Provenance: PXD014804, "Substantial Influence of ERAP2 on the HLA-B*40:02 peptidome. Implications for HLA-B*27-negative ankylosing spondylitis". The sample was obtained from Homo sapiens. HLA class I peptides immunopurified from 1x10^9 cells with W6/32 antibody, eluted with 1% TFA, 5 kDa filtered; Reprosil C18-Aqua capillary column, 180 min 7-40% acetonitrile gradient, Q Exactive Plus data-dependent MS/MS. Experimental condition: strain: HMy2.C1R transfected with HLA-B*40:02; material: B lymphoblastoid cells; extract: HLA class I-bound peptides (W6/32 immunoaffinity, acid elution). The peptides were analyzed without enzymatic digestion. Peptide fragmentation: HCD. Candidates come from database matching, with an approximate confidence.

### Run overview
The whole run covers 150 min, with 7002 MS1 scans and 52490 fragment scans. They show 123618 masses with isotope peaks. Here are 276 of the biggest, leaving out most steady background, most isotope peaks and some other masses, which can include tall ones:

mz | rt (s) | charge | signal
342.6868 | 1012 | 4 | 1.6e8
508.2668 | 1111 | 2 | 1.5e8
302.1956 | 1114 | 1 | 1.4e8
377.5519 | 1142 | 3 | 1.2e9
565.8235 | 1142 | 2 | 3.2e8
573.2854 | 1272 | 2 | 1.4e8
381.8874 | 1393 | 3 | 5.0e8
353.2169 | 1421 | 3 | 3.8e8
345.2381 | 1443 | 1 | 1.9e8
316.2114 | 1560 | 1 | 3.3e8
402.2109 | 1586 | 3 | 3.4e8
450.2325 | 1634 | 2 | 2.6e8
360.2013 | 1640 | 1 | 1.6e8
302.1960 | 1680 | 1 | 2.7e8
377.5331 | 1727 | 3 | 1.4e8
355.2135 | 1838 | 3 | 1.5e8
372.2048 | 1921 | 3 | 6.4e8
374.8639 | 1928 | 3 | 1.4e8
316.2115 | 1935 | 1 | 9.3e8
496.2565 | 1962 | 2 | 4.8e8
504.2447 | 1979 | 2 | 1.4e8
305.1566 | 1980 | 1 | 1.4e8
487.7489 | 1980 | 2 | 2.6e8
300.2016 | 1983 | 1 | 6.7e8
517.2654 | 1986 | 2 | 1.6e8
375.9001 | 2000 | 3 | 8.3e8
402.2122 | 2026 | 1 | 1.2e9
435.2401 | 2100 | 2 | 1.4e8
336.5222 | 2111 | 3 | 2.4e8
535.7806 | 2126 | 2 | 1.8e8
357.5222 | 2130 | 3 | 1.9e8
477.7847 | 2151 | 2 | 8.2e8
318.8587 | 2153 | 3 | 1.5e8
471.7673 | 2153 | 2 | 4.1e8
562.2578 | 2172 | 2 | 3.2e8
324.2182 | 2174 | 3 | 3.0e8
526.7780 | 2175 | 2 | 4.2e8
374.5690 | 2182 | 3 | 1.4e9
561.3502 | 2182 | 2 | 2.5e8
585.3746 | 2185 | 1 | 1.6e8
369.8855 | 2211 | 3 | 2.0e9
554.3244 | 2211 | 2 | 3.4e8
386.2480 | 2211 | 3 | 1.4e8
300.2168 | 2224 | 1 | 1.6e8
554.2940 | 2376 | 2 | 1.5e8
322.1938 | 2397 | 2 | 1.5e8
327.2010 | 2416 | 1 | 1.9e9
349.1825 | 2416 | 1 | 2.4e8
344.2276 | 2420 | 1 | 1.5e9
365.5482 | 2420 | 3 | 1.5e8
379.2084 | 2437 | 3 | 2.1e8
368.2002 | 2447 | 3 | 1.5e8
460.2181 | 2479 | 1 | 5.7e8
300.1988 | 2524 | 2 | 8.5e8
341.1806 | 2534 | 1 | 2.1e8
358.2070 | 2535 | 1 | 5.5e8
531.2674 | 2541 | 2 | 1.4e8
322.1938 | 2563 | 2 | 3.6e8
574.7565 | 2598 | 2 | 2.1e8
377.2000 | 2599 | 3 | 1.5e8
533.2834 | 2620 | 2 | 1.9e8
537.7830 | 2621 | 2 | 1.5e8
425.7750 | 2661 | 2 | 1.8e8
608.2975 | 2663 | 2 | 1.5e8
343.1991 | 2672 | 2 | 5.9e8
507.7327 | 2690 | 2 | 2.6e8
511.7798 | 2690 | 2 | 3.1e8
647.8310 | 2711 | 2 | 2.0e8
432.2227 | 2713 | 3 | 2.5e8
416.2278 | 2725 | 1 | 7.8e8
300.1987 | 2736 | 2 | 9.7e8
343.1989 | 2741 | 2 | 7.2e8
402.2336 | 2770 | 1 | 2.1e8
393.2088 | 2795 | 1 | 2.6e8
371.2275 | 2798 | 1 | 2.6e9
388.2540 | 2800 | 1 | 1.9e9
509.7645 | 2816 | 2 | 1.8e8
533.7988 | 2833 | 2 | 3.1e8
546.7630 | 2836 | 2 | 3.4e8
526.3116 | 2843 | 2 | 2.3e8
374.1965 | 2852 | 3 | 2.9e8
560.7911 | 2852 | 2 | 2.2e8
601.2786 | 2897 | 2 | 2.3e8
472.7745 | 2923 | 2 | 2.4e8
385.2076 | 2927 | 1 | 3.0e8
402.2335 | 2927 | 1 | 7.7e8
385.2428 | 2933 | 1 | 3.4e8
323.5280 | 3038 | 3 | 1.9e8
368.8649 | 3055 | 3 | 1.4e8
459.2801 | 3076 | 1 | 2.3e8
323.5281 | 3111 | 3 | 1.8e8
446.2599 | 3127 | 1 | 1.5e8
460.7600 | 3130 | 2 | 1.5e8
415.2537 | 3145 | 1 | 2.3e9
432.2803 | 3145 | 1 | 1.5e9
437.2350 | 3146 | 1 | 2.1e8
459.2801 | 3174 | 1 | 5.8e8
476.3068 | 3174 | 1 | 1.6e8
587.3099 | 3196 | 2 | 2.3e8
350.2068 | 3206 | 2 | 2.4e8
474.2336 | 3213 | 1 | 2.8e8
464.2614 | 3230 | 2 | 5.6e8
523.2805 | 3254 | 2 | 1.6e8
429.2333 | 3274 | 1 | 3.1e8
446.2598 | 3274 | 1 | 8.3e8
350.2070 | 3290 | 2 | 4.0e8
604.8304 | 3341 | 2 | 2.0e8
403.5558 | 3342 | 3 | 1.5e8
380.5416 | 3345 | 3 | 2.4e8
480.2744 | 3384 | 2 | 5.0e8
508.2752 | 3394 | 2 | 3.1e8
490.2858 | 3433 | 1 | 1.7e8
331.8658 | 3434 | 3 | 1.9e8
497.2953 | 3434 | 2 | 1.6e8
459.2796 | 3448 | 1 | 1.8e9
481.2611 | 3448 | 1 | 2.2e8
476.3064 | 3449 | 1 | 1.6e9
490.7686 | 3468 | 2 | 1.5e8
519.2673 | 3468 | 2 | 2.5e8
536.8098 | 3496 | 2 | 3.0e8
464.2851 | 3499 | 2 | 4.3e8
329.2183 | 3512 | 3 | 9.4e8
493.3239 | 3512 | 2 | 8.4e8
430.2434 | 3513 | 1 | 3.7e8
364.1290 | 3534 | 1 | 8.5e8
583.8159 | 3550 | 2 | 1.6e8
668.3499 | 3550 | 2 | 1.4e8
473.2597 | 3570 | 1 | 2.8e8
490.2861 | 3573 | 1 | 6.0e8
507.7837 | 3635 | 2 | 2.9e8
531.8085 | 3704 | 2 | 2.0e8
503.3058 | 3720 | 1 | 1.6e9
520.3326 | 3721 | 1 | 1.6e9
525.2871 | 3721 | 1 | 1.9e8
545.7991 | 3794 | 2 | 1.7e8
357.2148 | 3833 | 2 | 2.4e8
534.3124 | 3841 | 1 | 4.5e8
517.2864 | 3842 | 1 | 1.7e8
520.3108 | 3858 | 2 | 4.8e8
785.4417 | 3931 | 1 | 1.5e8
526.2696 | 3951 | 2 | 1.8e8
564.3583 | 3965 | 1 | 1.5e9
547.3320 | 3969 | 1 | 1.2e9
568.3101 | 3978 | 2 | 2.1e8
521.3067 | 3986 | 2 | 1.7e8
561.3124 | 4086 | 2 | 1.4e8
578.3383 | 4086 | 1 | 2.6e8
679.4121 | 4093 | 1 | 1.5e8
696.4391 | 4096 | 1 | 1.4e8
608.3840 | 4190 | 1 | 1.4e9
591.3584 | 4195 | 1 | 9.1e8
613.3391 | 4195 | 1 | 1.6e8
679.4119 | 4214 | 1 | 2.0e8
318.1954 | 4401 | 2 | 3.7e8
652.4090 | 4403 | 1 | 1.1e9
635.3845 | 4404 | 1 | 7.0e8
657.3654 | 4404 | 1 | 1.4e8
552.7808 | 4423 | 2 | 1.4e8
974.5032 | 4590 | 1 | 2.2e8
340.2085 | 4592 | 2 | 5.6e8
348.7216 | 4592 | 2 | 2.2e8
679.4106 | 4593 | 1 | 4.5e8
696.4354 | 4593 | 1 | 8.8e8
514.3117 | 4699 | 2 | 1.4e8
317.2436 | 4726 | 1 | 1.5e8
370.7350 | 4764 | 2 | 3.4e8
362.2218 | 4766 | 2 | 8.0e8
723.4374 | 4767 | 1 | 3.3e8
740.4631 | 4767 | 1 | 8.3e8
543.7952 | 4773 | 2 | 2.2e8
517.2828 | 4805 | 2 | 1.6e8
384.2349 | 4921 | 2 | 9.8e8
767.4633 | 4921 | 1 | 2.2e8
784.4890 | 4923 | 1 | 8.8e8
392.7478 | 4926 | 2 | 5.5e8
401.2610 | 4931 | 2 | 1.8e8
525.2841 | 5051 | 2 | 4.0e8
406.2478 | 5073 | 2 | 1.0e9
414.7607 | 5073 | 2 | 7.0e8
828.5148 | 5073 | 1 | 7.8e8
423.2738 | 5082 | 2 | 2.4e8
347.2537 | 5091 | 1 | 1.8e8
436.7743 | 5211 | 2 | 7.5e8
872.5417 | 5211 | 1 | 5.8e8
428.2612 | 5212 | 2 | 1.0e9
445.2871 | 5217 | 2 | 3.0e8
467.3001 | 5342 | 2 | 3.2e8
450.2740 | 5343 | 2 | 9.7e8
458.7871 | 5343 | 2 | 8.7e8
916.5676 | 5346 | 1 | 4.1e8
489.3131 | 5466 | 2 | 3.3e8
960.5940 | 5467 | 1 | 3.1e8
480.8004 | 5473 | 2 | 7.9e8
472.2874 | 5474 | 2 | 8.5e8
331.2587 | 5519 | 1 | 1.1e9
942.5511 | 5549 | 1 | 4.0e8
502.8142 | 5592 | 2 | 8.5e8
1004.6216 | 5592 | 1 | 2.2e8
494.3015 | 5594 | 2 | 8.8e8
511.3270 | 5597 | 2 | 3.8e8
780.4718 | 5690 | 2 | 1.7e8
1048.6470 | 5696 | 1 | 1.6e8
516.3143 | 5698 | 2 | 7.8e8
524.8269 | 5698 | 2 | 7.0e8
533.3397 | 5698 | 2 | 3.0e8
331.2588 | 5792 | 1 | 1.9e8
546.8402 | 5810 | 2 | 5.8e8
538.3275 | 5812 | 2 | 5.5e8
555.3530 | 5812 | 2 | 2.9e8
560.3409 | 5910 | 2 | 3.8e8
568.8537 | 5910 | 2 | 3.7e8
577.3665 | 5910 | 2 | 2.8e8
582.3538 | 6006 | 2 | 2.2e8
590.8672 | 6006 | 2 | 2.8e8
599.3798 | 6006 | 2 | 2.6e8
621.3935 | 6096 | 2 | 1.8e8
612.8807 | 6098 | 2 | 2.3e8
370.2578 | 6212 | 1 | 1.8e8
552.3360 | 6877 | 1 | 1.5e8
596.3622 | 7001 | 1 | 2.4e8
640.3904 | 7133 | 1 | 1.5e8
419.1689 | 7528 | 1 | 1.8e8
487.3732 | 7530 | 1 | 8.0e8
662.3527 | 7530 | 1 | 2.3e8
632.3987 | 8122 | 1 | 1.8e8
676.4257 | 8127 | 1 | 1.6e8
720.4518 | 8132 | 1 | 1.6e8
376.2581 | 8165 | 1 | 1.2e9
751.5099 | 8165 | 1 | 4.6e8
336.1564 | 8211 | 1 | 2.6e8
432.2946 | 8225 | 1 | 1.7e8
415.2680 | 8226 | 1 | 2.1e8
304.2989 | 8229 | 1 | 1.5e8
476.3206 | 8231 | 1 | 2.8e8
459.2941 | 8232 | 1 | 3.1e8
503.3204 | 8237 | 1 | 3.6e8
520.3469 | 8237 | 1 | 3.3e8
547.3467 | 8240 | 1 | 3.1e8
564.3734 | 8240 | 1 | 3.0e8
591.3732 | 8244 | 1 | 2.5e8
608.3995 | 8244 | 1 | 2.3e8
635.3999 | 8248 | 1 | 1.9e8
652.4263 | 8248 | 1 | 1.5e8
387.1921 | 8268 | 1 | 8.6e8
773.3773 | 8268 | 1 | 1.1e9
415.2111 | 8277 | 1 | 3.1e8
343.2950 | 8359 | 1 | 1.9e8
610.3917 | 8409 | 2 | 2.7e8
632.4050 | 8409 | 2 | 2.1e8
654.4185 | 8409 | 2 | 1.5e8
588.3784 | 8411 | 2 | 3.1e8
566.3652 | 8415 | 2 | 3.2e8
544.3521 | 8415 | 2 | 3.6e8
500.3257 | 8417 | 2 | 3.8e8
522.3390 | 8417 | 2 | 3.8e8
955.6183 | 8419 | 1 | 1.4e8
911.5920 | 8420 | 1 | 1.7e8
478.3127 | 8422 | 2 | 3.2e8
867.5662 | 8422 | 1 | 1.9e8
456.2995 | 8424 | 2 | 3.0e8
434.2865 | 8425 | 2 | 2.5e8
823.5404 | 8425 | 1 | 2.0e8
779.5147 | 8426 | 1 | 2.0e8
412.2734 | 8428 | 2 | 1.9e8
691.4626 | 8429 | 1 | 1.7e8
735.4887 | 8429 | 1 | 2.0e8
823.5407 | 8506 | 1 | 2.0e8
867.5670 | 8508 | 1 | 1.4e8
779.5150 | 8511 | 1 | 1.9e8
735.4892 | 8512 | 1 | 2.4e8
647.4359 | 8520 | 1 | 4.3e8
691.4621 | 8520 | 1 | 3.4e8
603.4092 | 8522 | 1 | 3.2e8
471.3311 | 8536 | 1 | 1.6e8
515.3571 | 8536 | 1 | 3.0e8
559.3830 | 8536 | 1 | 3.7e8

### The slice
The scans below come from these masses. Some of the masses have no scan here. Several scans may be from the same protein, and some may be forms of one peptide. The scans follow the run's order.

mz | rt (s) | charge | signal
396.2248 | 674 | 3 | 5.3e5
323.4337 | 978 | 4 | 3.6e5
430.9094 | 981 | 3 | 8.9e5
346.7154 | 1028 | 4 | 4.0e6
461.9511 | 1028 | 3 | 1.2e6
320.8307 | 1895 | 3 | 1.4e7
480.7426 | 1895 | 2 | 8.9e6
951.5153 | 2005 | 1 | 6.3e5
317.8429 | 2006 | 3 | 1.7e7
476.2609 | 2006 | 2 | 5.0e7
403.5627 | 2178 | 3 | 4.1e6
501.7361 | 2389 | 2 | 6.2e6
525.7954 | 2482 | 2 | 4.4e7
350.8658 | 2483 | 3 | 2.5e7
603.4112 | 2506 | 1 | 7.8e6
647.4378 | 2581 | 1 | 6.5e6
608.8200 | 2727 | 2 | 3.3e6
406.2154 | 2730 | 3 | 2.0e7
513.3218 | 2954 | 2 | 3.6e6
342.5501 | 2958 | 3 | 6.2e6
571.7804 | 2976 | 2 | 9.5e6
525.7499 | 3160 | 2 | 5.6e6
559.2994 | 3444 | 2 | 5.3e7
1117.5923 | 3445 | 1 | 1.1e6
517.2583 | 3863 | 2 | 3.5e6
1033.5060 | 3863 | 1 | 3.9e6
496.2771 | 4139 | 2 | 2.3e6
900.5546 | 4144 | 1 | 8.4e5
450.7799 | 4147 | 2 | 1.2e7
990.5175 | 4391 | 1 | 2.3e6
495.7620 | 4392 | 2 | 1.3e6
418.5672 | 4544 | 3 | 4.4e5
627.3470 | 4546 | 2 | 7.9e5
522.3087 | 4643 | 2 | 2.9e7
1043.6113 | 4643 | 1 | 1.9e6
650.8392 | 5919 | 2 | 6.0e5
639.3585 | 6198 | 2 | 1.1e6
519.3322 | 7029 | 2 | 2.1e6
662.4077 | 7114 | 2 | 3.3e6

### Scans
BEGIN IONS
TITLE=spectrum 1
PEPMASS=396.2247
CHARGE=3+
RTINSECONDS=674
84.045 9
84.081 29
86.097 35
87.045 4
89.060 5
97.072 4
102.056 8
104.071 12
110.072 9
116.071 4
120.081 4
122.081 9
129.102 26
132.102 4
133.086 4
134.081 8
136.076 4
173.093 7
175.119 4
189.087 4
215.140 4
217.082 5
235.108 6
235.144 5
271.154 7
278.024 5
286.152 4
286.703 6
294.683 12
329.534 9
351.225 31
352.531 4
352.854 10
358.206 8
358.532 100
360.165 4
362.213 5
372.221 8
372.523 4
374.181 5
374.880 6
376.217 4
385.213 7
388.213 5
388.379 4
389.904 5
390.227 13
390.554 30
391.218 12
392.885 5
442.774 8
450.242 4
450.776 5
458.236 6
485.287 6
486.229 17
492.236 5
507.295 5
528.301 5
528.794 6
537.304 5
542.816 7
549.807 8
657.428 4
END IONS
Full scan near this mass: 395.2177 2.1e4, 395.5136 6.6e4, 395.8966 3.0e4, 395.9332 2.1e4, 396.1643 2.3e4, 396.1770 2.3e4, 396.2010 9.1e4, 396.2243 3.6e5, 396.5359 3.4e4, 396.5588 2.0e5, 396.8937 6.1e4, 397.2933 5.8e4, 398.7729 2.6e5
Best hit: AEREERKRL, more likely than not, 80%; another sequence or form, less likely, 20%
Fragment matches: y1 (132.102), y4²⁺ (286.703), y5²⁺ (351.225), y7³⁺ (329.534), b4 (486.229), b7²⁺ (450.242), y7-NH3²⁺ (485.287), y8-NH3²⁺ (549.807), b4-NH3²⁺ (235.108), a2 (173.093), a4 (458.236), precursor-H2O³⁺ (390.227), precursor-NH3³⁺ (390.554), imm E-H2O (84.045), imm K-NH3 (84.081), imm L/I (86.097), imm E (102.056)

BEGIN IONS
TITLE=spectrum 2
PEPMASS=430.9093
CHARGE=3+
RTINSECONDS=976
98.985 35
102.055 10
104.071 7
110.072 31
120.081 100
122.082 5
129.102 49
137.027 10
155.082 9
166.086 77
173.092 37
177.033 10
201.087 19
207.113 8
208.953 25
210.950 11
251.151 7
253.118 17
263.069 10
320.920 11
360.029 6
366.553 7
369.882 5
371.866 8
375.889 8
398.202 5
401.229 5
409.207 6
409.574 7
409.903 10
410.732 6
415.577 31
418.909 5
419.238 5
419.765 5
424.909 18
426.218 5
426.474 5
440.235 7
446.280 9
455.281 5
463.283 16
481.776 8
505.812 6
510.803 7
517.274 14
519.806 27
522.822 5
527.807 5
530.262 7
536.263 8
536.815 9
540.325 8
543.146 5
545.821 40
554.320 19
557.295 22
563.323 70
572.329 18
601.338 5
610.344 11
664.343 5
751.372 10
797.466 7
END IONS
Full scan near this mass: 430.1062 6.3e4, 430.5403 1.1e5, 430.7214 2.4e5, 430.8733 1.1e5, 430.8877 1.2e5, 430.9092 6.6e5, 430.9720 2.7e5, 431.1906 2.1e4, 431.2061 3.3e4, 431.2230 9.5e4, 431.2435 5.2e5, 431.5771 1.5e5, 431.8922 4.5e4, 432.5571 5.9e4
Best hit: AEKKRPKAESF, almost certain, 99%
Fragment matches: y1 (166.086), y2 (253.118), y8²⁺ (481.776), y9²⁺ (545.821), y10²⁺ (610.344), b2 (201.087), b7²⁺ (419.765), b8²⁺ (455.281), b9²⁺ (519.806), b10²⁺ (563.323), y9-H2O²⁺ (536.815), y10-H2O²⁺ (601.338), b8-H2O²⁺ (446.280), b9-H2O²⁺ (510.803), b10-H2O²⁺ (554.320), a2 (173.092), precursor-H2O³⁺ (424.909), imm E (102.055), imm F (120.081)

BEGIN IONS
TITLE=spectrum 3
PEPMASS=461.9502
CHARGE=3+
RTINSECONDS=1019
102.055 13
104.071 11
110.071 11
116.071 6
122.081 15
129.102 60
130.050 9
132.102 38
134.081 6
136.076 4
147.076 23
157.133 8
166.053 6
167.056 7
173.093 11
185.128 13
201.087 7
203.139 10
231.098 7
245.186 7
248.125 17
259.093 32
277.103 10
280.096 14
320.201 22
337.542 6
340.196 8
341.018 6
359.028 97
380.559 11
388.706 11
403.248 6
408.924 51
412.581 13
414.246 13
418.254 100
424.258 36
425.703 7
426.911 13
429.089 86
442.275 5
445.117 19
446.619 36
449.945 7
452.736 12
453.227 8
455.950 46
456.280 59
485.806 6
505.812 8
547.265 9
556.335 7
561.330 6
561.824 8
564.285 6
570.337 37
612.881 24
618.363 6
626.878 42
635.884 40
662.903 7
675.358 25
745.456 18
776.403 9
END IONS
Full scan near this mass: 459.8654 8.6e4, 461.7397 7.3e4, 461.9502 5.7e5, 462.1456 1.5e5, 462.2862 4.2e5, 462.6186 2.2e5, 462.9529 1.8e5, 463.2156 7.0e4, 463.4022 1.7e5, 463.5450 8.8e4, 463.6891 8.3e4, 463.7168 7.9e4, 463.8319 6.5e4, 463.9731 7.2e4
Best hit: REKPKSRKELI, highly likely, 90%
Fragment matches: y1 (132.102), y2 (245.186), y6 (745.456), y8²⁺ (485.806), b3 (414.246), b5²⁺ (320.201), b8²⁺ (505.812), b9²⁺ (570.337), b10²⁺ (626.878), b9-H2O²⁺ (561.330), b9-NH3²⁺ (561.824), b10-NH3²⁺ (618.363), precursor-H2O³⁺ (455.950), precursor-NH3³⁺ (456.280), imm E (102.055)

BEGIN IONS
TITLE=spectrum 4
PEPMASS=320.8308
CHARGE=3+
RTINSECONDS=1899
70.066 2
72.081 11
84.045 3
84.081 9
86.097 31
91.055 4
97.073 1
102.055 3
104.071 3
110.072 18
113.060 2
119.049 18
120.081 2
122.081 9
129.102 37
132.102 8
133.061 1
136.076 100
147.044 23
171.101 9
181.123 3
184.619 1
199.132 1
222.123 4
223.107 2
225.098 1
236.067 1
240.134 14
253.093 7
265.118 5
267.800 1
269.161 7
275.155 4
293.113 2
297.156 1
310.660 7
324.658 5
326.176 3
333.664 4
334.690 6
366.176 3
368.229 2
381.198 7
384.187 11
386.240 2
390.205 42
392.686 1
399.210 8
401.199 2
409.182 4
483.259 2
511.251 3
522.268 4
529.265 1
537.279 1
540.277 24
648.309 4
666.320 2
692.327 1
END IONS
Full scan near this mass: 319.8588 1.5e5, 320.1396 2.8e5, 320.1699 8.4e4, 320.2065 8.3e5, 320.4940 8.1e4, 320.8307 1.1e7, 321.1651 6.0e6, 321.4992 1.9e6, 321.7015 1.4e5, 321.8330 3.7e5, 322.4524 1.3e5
Best hit: YEKGVDHL, almost certain, 99%
Fragment matches: y1 (132.102), y2 (269.161), y3 (384.187), y4 (483.259), y5 (540.277), y6²⁺ (334.690), y7²⁺ (399.210), b2 (293.113), b6 (692.327), y3-H2O (366.176), y5-H2O (522.268), y6-NH3²⁺ (326.176), y7-H2O²⁺ (390.205), a2 (265.118), internal DH-CO (225.098), internal DH (253.093), internal GVDH (409.182), imm V (72.081), imm E-H2O (84.045), imm K-NH3 (84.081), imm L/I (86.097), imm E (102.055), imm H (110.072), imm Y (136.076)

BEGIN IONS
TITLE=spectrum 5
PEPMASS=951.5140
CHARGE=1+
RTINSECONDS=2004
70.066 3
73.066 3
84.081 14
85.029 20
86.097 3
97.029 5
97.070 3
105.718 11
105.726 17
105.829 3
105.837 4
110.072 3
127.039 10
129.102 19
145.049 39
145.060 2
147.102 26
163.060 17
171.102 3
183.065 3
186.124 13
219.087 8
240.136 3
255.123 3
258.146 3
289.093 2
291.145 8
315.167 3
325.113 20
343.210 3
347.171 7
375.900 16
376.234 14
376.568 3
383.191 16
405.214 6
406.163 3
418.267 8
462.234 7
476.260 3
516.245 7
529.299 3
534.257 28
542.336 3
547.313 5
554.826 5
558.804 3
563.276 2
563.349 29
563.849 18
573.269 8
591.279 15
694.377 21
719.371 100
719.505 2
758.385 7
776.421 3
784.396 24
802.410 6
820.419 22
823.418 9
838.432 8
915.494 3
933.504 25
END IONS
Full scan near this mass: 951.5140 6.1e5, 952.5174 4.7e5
Best hit: KEFEGKTL, almost certain, 99%
Fragment matches: y4 (418.267), y5 (547.313), y6 (694.377), y7 (823.418), b2 (258.146), b3 (405.214), b4 (534.257), b5 (591.279), b6 (719.371), b7 (820.419), y5-H2O (529.299), b4-H2O (516.245), b5-H2O (573.269), b7-H2O (802.410), precursor-H2O (933.504), internal EGK (315.167), internal EFE (406.163), internal FEGK (462.234), imm K-NH3 (84.081), imm L/I (86.097)

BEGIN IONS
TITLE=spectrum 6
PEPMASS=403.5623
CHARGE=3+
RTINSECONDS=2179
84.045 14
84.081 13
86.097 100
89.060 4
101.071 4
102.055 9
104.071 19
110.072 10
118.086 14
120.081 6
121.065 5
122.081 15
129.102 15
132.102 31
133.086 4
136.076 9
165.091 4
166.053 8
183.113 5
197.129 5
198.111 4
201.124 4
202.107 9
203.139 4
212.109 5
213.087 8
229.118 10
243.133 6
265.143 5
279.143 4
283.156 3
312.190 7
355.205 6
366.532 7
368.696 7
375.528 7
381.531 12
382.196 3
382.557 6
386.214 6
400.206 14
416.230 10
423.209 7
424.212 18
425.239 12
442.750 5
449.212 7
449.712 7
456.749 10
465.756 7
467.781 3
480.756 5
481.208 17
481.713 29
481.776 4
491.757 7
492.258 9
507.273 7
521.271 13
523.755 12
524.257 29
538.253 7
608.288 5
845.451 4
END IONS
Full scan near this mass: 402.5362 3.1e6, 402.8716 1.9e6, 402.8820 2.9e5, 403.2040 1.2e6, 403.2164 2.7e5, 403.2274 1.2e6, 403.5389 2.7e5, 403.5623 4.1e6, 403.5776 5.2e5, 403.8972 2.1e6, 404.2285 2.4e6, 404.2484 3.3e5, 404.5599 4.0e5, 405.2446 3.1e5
Best hit: REHANKLIEV, almost certain, 99%
Fragment matches: y1 (118.086), b3 (423.209), b3²⁺ (212.109), b5 (608.288), b6²⁺ (368.696), b7²⁺ (425.239), b8²⁺ (481.776), y2-H2O (229.118), b7-H2O²⁺ (416.230), imm E-H2O (84.045), imm K-NH3 (84.081), imm L/I (86.097), imm E (102.055), imm H (110.072)

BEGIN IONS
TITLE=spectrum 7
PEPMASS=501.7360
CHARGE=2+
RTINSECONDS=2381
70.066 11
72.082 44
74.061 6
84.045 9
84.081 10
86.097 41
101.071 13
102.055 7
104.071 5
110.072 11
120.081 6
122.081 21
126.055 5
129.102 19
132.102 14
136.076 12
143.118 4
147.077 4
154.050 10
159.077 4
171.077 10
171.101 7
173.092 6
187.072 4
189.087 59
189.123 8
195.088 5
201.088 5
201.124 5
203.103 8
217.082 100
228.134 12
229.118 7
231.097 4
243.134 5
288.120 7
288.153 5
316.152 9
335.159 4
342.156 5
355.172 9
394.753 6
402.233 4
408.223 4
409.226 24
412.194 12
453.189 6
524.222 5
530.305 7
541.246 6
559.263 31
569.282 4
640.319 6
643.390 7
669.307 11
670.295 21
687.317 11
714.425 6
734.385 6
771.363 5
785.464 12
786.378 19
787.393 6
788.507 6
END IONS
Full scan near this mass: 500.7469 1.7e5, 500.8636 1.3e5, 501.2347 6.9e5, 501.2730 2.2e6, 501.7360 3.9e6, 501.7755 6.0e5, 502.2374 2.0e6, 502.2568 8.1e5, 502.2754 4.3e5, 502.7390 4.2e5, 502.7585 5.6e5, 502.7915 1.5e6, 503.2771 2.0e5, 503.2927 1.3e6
Best hit: SEVQFGHAGA, almost certain, 99%
Fragment matches: y2 (147.077), y4 (355.172), y5 (412.194), y6 (559.263), y7 (687.317), b2 (217.082), b3 (316.152), y7-NH3 (670.295), a2 (189.087), a3 (288.153), internal GH (195.088), internal EV-CO (201.124), internal VQ (228.134), internal EV (229.118), internal FGH (342.156), imm V (72.082), imm E-H2O (84.045), imm Q (101.071), imm E (102.055), imm H (110.072), imm F (120.081)

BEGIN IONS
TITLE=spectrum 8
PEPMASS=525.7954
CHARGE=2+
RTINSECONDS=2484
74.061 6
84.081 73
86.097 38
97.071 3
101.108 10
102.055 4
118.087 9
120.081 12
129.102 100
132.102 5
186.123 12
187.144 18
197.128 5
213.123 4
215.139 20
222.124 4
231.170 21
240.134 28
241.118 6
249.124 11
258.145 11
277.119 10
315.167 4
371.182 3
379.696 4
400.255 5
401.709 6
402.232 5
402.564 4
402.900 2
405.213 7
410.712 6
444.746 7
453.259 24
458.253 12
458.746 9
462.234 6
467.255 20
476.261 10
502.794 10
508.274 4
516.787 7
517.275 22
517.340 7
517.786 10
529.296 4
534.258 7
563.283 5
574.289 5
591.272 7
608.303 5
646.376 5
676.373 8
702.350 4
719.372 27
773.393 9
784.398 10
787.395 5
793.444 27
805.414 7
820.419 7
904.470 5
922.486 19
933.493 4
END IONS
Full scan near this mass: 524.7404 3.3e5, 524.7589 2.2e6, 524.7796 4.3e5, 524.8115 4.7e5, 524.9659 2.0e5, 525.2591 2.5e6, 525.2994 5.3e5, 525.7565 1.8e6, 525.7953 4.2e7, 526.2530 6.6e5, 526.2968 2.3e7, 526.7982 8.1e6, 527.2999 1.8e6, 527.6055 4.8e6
Against scan 5, this peptide measures about 99.07 Da heavier. Recurring here: scan 5's b2, b3, b4, b5, b6 and b7. Moved by the same mass: scan 5's y5 to 646.376 (y6 here), y6 to 793.444 (y7 here), y7 to 922.486 (y8 here).
Best hit: KEFEGKTLV, almost certain, 99%
Fragment matches: y1 (118.087), y2 (231.170), y6 (646.376), y7 (793.444), y8 (922.486), b2 (258.145), b3 (405.213), b4 (534.258), b5 (591.272), b6 (719.372), b7 (820.419), b7²⁺ (410.712), b8²⁺ (467.255), y8-H2O (904.470), b2-H2O (240.134), b2-NH3 (241.118), b6-NH3 (702.350), b7-H2O²⁺ (401.709), b8-H2O²⁺ (458.253), b8-NH3²⁺ (458.746), a1 (101.108), a5 (563.283), precursor-H2O²⁺ (516.787), internal GK (186.123), internal TL-CO (187.144), internal TL-H2O (197.128), internal TL (215.139), internal EF-CO (249.124), internal EF (277.119), internal EGK (315.167), internal GKTL (400.255), internal FEGK (462.234), imm T (74.061), imm K-NH3 (84.081), imm L/I (86.097), imm E (102.055), imm F (120.081)

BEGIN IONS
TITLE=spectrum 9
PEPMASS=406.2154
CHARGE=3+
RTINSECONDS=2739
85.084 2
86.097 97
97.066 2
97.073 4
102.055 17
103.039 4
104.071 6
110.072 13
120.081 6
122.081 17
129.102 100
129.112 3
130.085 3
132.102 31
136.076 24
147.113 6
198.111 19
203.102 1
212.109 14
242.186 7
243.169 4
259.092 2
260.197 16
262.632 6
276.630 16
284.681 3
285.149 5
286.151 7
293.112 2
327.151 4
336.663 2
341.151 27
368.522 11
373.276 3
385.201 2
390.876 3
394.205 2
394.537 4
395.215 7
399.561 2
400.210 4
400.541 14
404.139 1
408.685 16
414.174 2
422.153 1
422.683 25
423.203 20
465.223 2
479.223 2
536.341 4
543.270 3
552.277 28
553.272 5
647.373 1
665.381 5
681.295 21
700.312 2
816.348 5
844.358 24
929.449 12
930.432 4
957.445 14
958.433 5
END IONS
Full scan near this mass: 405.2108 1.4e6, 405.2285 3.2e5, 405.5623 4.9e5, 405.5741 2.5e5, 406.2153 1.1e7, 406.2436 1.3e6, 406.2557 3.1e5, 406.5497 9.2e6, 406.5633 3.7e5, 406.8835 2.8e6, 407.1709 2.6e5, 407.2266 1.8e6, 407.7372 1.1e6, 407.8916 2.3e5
Best hit: REHEEYLKL, almost certain, 99%
Fragment matches: y1 (132.102), y2 (260.197), y3 (373.276), y4 (536.341), y5 (665.381), b2 (286.151), b3²⁺ (212.109), b4²⁺ (276.630), b5 (681.295), b5²⁺ (341.151), b6 (844.358), b6²⁺ (422.683), b7 (957.445), b7²⁺ (479.223), b8²⁺ (543.270), y2-H2O (242.186), y2-NH3 (243.169), y5-H2O (647.373), b3-H2O²⁺ (203.102), b6-NH3²⁺ (414.174), a1 (129.112), a3 (395.215), a7 (929.449), precursor-H2O³⁺ (400.210), precursor-NH3³⁺ (400.541), internal EE (259.092), internal EY (293.112), internal EEY (422.153), imm L/I (86.097), imm E (102.055), imm H (110.072), imm Y (136.076)

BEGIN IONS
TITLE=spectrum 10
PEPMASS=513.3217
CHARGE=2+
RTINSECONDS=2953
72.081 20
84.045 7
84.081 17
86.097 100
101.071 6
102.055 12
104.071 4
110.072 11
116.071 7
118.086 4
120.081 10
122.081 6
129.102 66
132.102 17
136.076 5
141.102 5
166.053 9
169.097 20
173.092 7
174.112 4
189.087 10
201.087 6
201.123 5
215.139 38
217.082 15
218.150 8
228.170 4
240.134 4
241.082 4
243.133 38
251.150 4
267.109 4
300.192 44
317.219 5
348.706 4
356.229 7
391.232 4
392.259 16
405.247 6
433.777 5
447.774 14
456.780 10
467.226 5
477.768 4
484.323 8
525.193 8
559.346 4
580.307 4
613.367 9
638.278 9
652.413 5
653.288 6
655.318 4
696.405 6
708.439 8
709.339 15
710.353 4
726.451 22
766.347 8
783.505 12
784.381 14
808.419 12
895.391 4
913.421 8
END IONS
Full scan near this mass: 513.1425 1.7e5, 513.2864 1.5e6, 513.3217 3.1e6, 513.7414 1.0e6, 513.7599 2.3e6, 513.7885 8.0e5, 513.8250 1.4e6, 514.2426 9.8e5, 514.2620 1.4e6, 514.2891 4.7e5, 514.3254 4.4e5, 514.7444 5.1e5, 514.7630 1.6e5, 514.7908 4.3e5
Best hit: LEKNKIPAL, almost certain, 98%
Fragment matches: y1 (132.102), y3 (300.192), y7 (783.505), y7²⁺ (392.259), y8²⁺ (456.780), b2 (243.133), b5 (613.367), b6 (726.451), b8²⁺ (447.774), b6-H2O (708.439), a2 (215.139), internal PA-CO (141.102), internal PA (169.097), internal NKI (356.229), internal KNKI (484.323), imm E-H2O (84.045), imm K-NH3 (84.081), imm L/I (86.097), imm E (102.055)

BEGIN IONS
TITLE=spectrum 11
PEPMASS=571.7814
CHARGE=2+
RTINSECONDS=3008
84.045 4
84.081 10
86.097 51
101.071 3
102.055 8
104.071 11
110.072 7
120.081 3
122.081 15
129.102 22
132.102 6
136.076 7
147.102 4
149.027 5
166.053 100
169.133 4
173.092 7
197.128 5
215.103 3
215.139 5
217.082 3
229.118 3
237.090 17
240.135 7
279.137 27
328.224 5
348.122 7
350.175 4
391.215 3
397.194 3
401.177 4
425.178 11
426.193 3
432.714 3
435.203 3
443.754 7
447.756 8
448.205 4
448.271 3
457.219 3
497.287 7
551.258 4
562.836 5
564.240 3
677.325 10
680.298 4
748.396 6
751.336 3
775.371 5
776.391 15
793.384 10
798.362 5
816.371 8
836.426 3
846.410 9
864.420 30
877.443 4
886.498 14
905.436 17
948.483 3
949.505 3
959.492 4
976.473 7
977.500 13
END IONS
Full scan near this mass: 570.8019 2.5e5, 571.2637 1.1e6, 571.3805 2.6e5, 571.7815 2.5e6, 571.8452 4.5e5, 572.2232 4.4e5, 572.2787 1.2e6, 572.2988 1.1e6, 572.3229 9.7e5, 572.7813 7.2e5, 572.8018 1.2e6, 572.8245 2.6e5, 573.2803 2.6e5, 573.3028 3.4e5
Best hit: GEHTPSALAIM[Oxidation], almost certain, 99%
Fragment matches: y1 (166.053), y2 (279.137), y3 (350.175), b4 (425.178), b7 (680.298), b8 (793.384), b8²⁺ (397.194), b9 (864.420), b9²⁺ (432.714), b10 (977.500), y2-CH4SO (215.139), b8-H2O (775.371), b9-H2O (846.410), b10-H2O (959.492), a9 (836.426), a10 (949.505), imm E-H2O (84.045), imm L/I (86.097), imm E (102.055), imm H (110.072)

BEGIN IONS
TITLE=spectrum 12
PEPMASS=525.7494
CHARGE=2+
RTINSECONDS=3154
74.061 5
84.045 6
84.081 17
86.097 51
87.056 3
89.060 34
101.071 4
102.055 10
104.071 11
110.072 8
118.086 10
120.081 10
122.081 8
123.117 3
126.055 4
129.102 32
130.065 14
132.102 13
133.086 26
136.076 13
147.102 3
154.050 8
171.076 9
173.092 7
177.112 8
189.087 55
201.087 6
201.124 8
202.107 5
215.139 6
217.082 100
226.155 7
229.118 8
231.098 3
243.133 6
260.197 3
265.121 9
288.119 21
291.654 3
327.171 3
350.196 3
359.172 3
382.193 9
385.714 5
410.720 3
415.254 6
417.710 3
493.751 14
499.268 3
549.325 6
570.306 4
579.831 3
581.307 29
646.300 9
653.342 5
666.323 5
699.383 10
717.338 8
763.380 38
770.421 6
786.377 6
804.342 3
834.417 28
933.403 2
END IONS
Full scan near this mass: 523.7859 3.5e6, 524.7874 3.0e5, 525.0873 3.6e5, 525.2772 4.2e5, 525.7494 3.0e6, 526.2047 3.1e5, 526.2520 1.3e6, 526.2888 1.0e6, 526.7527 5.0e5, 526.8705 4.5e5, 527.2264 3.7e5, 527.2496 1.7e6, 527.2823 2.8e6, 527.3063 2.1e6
Best hit: SEAPKSWM[Oxidation]V, almost certain, 99%
Fragment matches: y1 (118.086), y2 (265.121), y5 (666.323), y6 (763.380), y6²⁺ (382.193), y7 (834.417), y7²⁺ (417.710), b2 (217.082), b3 (288.119), b7 (786.377), b8 (933.403), y2-CH4SO (201.124), y6-CH4SO (699.383), y6-CH4SO²⁺ (350.196), y7-CH4SO (770.421), y7-CH4SO²⁺ (385.714), a2 (189.087), precursor-CH4SO²⁺ (493.751), internal PKSW (499.268), internal PKSWM[Oxidation] (646.300), imm E-H2O (84.045), imm K-NH3 (84.081), imm E (102.055)

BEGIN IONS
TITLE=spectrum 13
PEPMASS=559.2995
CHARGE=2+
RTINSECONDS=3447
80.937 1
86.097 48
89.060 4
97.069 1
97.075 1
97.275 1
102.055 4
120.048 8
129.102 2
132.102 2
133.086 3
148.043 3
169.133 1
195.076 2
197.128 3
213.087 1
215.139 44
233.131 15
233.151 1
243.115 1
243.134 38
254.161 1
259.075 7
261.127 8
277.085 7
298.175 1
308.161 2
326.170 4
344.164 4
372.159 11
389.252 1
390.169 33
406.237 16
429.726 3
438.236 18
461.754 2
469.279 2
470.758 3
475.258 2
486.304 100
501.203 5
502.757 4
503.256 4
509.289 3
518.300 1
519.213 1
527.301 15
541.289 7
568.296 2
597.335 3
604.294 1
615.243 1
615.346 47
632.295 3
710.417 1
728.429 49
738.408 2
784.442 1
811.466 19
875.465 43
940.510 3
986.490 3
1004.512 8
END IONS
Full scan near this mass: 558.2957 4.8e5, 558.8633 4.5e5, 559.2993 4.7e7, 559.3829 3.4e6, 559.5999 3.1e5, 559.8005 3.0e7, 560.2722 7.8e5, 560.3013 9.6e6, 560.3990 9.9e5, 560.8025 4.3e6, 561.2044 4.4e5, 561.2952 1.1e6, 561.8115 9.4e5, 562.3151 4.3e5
Best hit: LEM[Oxidation]IEPRTL, almost certain, 99%
Fragment matches: y1 (132.102), y2 (233.151), y3 (389.252), y4 (486.304), y5 (615.346), y6 (728.429), y7 (875.465), y7²⁺ (438.236), y8 (1004.512), y8²⁺ (502.757), b2 (243.134), b3 (390.169), b4 (503.256), b5 (632.295), b8 (986.490), y4-NH3 (469.279), y5-H2O (597.335), y6-H2O (710.417), y7-CH4SO (811.466), y7-CH4SO²⁺ (406.237), y7-NH3²⁺ (429.726), y8-CH4SO (940.510), y8-CH4SO²⁺ (470.758), b3-CH4SO (326.170), b3-H2O (372.159), b5-CH4SO (568.296), a2 (215.139), a4 (475.258), precursor-CH4SO²⁺ (527.301), internal M[Oxidation]I-CO (233.131), internal PR (254.161), internal EM[Oxidation]-H2O (259.075), internal M[Oxidation]I (261.127), internal EM[Oxidation] (277.085), internal EM[Oxidation]IE (519.213), imm L/I (86.097), imm E (102.055)

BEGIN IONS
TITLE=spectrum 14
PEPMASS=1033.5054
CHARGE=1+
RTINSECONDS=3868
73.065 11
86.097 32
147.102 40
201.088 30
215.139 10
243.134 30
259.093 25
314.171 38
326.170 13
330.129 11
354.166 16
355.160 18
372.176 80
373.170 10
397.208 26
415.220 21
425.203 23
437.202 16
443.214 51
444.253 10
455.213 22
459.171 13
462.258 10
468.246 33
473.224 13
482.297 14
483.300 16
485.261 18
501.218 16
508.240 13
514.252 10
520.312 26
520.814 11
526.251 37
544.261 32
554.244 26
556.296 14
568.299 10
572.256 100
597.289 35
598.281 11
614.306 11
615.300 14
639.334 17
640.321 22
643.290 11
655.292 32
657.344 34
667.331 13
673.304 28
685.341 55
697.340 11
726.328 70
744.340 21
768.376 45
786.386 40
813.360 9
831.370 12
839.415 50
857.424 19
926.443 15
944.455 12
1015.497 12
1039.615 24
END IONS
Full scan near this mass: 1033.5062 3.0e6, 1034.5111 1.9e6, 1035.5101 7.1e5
Best hit: AEIEELTASA, almost certain, 99%
Fragment matches: y5 (462.258), b2 (201.088), b3 (314.171), b4 (443.214), b5 (572.256), b6 (685.341), b7 (786.386), b8 (857.424), b9 (944.455), b5-H2O (554.244), b6-H2O (667.331), b7-H2O (768.376), b8-H2O (839.415), b9-H2O (926.443), a4 (415.220), a5 (544.261), a6 (657.344), precursor-H2O (1015.497), internal EIE-H2O (354.166), internal EIE (372.176), internal EELT (473.224), internal IEEL (485.261), internal EIEE (501.218), imm L/I (86.097)

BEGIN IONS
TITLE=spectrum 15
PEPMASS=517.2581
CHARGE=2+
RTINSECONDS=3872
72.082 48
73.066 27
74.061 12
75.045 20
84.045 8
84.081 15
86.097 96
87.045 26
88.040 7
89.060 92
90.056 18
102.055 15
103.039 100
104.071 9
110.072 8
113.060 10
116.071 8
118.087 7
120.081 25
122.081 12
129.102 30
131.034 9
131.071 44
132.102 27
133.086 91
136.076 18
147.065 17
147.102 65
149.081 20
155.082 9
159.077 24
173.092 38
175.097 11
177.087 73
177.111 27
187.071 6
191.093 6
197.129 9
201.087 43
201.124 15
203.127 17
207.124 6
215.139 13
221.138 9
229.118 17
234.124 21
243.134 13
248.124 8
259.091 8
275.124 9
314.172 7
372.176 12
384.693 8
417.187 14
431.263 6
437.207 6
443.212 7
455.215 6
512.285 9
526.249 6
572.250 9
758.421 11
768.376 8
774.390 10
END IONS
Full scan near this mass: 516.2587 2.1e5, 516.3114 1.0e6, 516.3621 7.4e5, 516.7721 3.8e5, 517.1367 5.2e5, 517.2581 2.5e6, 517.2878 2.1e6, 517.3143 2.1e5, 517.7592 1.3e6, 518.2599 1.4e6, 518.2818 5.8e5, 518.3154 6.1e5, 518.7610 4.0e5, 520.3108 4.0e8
The same neutral mass as scan 14, at another charge and at about the same time. The peaks in common include scan 14's b2, b3, b4 and b5.
Best hit: AEIEELTASA, almost certain, 99%
Fragment matches: y1 (90.056), y2 (177.087), y3 (248.124), b2 (201.087), b3 (314.172), b4 (443.212), b5 (572.250), y2-H2O (159.077), b7-H2O (768.376), a2 (173.092), internal EIE (372.176), imm T (74.061), imm E-H2O (84.045), imm L/I (86.097), imm E (102.055)

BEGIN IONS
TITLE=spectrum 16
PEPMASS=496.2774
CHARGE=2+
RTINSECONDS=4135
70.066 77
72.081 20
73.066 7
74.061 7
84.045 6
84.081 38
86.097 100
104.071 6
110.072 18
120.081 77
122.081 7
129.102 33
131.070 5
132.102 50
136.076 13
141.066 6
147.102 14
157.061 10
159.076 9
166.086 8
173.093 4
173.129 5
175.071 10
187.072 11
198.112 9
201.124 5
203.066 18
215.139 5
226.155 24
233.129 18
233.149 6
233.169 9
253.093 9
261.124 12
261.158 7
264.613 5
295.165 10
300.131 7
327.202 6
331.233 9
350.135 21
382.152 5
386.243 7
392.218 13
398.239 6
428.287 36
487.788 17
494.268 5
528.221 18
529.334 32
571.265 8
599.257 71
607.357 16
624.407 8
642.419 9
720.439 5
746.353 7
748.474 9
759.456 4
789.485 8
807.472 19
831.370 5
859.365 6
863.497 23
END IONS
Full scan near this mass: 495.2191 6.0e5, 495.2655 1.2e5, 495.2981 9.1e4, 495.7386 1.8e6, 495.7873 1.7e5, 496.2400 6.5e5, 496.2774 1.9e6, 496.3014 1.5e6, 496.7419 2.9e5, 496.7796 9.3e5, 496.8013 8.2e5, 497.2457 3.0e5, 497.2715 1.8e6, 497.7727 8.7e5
Best hit: SDFLTPKAI, almost certain, 99%
Fragment matches: y1 (132.102), y3 (331.233), y4 (428.287), y5 (529.334), y6 (642.419), y7 (789.485), b2 (203.066), b3 (350.135), y6-H2O (624.407), y7-H2O²⁺ (386.243), a2 (175.071), internal LT (215.139), internal PK (226.155), internal FL (261.158), internal TPK (327.202), internal TPKA (398.239), imm P (70.066), imm T (74.061), imm K-NH3 (84.081), imm L/I (86.097), imm F (120.081)

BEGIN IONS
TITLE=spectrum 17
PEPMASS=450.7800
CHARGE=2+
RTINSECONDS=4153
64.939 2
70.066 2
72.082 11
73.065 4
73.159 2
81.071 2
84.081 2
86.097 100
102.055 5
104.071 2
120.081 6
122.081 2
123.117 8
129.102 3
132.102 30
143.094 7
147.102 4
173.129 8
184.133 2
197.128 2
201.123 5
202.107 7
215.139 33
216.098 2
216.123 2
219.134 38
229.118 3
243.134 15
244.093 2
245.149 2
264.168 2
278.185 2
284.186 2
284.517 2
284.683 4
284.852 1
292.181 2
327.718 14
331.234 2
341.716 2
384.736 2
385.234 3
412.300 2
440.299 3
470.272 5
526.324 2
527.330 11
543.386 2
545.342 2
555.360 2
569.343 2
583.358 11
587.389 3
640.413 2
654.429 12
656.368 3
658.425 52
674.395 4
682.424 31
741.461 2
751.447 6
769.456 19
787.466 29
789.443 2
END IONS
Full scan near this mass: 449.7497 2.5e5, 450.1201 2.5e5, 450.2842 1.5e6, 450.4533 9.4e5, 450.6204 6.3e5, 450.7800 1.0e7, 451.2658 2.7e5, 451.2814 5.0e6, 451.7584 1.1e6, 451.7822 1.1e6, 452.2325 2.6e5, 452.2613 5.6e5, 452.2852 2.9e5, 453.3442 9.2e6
Best hit: LEARLVSL, almost certain, 99%
Fragment matches: y1 (132.102), y2 (219.134), y5 (587.389), y6 (658.425), y7 (787.466), b2 (243.134), b4 (470.272), b5 (583.358), b5²⁺ (292.181), b6 (682.424), b6²⁺ (341.716), b7 (769.456), b7²⁺ (385.234), y2-H2O (201.123), y6-H2O (640.413), b7-H2O (751.447), a2 (215.139), a5 (555.360), a6 (654.429), a7 (741.461), internal ARLV (440.299), imm V (72.082), imm L/I (86.097), imm E (102.055)

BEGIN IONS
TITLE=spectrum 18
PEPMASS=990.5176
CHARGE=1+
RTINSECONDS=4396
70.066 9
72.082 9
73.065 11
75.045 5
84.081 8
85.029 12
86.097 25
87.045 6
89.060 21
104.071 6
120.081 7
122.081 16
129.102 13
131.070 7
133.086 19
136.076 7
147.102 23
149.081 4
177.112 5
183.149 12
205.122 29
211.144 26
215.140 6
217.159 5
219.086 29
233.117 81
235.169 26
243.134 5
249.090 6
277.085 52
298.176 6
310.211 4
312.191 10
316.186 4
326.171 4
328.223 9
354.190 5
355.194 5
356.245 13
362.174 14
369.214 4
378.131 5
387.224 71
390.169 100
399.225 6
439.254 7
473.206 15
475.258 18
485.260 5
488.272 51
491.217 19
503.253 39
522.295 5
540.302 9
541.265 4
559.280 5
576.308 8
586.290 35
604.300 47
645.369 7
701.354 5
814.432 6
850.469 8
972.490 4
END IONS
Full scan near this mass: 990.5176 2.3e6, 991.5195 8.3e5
Best hit: M[Oxidation]ELITPISA, almost certain, 99%
Fragment matches: y4 (387.224), y5 (488.272), b2 (277.085), b3 (390.169), b4 (503.253), b5 (604.300), b6 (701.354), b7 (814.432), y4-H2O (369.214), b3-CH4SO (326.171), b4-CH4SO (439.254), b5-CH4SO (540.302), b5-H2O (586.290), a2 (249.090), a3 (362.174), a4 (475.258), a5 (576.308), internal PI-CO (183.149), internal PI (211.144), internal IT (215.140), internal EL (243.134), internal PIS (298.176), internal LIT-H2O (310.211), internal ITP (312.191), internal LIT (328.223), internal TPIS (399.225), imm P (70.066), imm L/I (86.097)

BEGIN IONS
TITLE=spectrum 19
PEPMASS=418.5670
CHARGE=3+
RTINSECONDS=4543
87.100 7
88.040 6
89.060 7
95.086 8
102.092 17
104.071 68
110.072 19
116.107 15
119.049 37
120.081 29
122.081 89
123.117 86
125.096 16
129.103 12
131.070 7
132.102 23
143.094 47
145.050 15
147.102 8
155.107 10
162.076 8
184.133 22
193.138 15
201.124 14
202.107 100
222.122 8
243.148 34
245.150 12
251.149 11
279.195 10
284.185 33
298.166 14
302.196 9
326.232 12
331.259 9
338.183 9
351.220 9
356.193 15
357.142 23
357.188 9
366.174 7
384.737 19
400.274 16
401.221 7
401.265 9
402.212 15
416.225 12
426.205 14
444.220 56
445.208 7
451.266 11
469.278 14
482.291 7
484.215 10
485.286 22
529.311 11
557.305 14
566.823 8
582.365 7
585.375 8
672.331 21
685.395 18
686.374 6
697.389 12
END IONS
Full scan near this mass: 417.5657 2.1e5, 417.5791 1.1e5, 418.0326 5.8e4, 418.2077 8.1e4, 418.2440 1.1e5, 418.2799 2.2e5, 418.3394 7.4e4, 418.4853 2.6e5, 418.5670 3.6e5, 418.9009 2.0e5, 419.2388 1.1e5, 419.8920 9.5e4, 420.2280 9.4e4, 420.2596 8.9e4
Best hit: REASIDILHSI, almost certain, 99%
Fragment matches: y1 (132.102), y3 (356.193), y4 (469.278), y5 (582.365), y6 (697.389), b3 (357.188), b4 (444.220), b5 (557.305), b6 (672.331), y2-H2O (201.124), y3-H2O (338.183), y4-H2O (451.266), b4-H2O (426.205), a4 (416.225), a5 (529.311), imm D (88.040), imm H (110.072)

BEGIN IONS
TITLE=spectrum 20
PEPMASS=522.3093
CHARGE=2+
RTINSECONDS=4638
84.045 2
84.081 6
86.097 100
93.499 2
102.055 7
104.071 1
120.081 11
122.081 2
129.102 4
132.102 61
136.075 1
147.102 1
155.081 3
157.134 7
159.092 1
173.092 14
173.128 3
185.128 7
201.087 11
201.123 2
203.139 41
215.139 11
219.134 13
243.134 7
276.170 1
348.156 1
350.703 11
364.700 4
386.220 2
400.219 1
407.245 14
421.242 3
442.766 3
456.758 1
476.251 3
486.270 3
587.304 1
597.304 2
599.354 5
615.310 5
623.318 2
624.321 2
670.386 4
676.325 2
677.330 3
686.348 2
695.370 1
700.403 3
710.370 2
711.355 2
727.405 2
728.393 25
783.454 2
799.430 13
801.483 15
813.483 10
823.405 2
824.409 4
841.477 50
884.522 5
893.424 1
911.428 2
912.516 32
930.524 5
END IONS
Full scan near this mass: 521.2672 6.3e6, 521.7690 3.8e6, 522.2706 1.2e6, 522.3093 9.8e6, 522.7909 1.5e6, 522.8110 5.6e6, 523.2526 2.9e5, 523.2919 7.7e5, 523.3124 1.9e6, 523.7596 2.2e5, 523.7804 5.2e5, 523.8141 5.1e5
Best hit: LESRELLAL, highly likely, 95%
Fragment matches: y1 (132.102), y2 (203.139), y7 (801.483), y8 (930.524), b2 (243.134), b4 (486.270), b5 (615.310), b6 (728.393), b6²⁺ (364.700), b7 (841.477), b7²⁺ (421.242), b8 (912.516), b8²⁺ (456.758), y2-H2O (185.128), b5-H2O (597.304), a2 (215.139), a6 (700.403), a7 (813.483), a8 (884.522), imm E-H2O (84.045), imm L/I (86.097), imm E (102.055)

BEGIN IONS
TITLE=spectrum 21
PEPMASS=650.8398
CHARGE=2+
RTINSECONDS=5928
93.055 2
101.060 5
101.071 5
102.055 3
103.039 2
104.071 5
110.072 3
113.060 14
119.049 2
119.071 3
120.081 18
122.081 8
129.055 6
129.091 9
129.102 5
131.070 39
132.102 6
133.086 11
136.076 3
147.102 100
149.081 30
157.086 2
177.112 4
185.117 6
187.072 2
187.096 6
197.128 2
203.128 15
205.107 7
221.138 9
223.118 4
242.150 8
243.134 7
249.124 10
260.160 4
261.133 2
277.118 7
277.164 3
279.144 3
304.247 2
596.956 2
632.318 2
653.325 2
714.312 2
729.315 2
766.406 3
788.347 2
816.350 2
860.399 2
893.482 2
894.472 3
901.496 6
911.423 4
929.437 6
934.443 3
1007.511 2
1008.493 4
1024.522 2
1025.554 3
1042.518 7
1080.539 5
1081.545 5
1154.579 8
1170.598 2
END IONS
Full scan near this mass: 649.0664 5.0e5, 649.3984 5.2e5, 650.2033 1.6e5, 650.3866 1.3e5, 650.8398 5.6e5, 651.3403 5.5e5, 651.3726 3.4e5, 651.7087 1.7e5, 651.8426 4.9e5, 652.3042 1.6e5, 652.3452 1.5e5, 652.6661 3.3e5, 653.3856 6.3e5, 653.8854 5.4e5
Best hit: none found

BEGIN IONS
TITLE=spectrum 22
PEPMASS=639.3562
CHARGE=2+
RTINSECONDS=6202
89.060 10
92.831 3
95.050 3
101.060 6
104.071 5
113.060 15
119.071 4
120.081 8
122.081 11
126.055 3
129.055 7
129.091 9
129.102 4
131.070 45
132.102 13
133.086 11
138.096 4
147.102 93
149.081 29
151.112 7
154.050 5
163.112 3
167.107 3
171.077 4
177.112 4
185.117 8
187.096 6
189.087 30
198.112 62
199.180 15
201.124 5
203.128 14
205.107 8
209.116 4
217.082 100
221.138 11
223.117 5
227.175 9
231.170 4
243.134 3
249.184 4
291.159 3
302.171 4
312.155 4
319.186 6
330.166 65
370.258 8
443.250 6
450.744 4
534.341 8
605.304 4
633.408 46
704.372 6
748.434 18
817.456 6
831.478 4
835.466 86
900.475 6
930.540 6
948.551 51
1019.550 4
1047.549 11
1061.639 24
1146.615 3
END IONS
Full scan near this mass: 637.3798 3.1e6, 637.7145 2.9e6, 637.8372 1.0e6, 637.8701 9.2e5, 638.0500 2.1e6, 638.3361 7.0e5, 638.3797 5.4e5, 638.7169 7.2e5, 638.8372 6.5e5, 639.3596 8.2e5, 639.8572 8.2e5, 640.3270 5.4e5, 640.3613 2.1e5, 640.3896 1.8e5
Best hit: SELLSDVRFVL, almost certain, 99%
Fragment matches: y1 (132.102), y2 (231.170), y4 (534.341), y5 (633.408), y6 (748.434), y7 (835.466), y8 (948.551), y9 (1061.639), b2 (217.082), b3 (330.166), b4 (443.250), b8 (900.475), b8²⁺ (450.744), b9 (1047.549), b10 (1146.615), y7-H2O (817.456), y8-H2O (930.540), b3-H2O (312.155), a2 (189.087), a3 (302.171), a9 (1019.550), internal LL-CO (199.180), internal LS (201.124), internal LL (227.175), internal EL (243.134), imm F (120.081)

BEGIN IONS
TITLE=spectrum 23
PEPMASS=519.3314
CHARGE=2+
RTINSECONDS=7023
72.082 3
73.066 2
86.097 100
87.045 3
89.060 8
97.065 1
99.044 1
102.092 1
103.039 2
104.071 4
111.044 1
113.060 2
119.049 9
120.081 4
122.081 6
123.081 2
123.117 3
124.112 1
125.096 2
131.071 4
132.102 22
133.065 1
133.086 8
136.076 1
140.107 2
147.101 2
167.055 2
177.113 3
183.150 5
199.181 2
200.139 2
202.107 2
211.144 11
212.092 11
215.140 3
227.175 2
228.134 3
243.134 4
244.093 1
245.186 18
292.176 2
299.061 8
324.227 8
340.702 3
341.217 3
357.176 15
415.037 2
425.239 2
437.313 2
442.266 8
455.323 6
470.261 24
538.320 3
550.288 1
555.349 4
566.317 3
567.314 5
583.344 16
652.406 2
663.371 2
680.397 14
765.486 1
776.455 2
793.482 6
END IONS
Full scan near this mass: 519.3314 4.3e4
Best hit: IENIIPIII, highly likely, 90%
Fragment matches: y1 (132.102), y2 (245.186), y4 (455.323), b2 (243.134), b3 (357.176), b4 (470.261), b5 (583.344), b6 (680.397), b7 (793.482), y2-H2O (227.175), y4-H2O (437.313), b5-NH3 (566.317), b6-NH3 (663.371), b7-NH3 (776.455), a2 (215.140), a4 (442.266), a5 (555.349), a6 (652.406), a7 (765.486), internal IP-CO (183.150), internal NI-CO (200.139), internal IP (211.144), internal NI (228.134), internal EN (244.093), internal IIP (324.227), internal NII (341.217), imm L/I (86.097)

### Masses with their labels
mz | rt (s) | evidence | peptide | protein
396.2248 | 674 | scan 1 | AEREERKRL (uncertain) | DDRGK1, if the peptide is right
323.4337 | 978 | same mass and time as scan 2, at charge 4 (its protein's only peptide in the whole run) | AEKKRPKAESF | APEH (rests on one peptide)
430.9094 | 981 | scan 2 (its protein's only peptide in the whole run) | AEKKRPKAESF | APEH (rests on one peptide)
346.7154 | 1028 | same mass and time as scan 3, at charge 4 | REKPKSRKELI | NOP14
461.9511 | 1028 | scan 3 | REKPKSRKELI | NOP14
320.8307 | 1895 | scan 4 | YEKGVDHL | TOMM20
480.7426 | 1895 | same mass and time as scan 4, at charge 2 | YEKGVDHL | TOMM20
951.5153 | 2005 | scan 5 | KEFEGKTL | HSP90AA1 (or a close relative)
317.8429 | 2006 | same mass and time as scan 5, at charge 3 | KEFEGKTL | HSP90AA1 (or a close relative)
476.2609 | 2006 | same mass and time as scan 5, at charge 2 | KEFEGKTL | HSP90AA1 (or a close relative)
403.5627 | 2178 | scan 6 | REHANKLIEV | CTNNA1
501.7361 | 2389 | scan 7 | SEVQFGHAGA | ACLY
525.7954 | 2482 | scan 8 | KEFEGKTLV | HSP90AA1 (or a close relative)
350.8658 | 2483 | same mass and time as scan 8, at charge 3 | KEFEGKTLV | HSP90AA1 (or a close relative)
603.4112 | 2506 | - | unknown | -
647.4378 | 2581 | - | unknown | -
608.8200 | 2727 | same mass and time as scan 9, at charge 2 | REHEEYLKL | DDRGK1
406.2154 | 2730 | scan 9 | REHEEYLKL | DDRGK1
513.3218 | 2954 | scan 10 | LEKNKIPAL | NCAPD3
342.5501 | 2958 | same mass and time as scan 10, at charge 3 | LEKNKIPAL | NCAPD3
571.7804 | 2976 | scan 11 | GEHTPSALAIM[Oxidation] | ALDOA
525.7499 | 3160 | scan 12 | SEAPKSWM[Oxidation]V | SLFN13
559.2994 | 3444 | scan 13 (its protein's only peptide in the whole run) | LEM[Oxidation]IEPRTL | RPS16 (rests on one peptide)
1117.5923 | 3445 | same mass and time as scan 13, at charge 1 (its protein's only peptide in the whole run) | LEM[Oxidation]IEPRTL | RPS16 (rests on one peptide)
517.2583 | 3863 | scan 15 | AEIEELTASA | PRELID3B
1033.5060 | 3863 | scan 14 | AEIEELTASA | PRELID3B
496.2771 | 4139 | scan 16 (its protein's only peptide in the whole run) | SDFLTPKAI | KIN (rests on one peptide)
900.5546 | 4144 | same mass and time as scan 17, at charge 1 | LEARLVSL | PSMD11
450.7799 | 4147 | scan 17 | LEARLVSL | PSMD11
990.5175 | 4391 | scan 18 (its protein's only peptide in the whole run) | M[Oxidation]ELITPISA | THOC5 (rests on one peptide)
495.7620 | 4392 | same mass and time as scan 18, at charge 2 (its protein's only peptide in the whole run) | M[Oxidation]ELITPISA | THOC5 (rests on one peptide)
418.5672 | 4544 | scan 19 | REASIDILHSI | PSMD11
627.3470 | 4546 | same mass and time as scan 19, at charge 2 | REASIDILHSI | PSMD11
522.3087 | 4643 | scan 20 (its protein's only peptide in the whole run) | LESRELLAL | NMD3 (rests on one peptide)
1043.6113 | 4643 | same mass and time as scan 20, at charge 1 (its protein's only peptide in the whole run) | LESRELLAL | NMD3 (rests on one peptide)
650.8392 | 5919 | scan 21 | unknown | -
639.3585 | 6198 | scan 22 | SELLSDVRFVL | BTBD1
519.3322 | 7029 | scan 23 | IENIIPIII | NCAPD3
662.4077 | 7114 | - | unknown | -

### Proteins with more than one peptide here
- Scans 5 and 8: 2 peptides of Heat shock protein HSP 90-alpha (HSP90AA1, P07900). These scans cover residues 534-542 of its 732 residues. Each could also come from a close relative.
- Scans 10 and 23: 2 peptides of Condensin-2 complex subunit D3 (NCAPD3, P42695). These scans cover residues 1198-1206 and 1212-1220 of its 1498 residues.
- Scans 17 and 19: 2 peptides of 26S proteasome non-ATPase regulatory subunit 11 (PSMD11, O00231). These scans cover residues 20-30 and 129-136 of its 422 residues.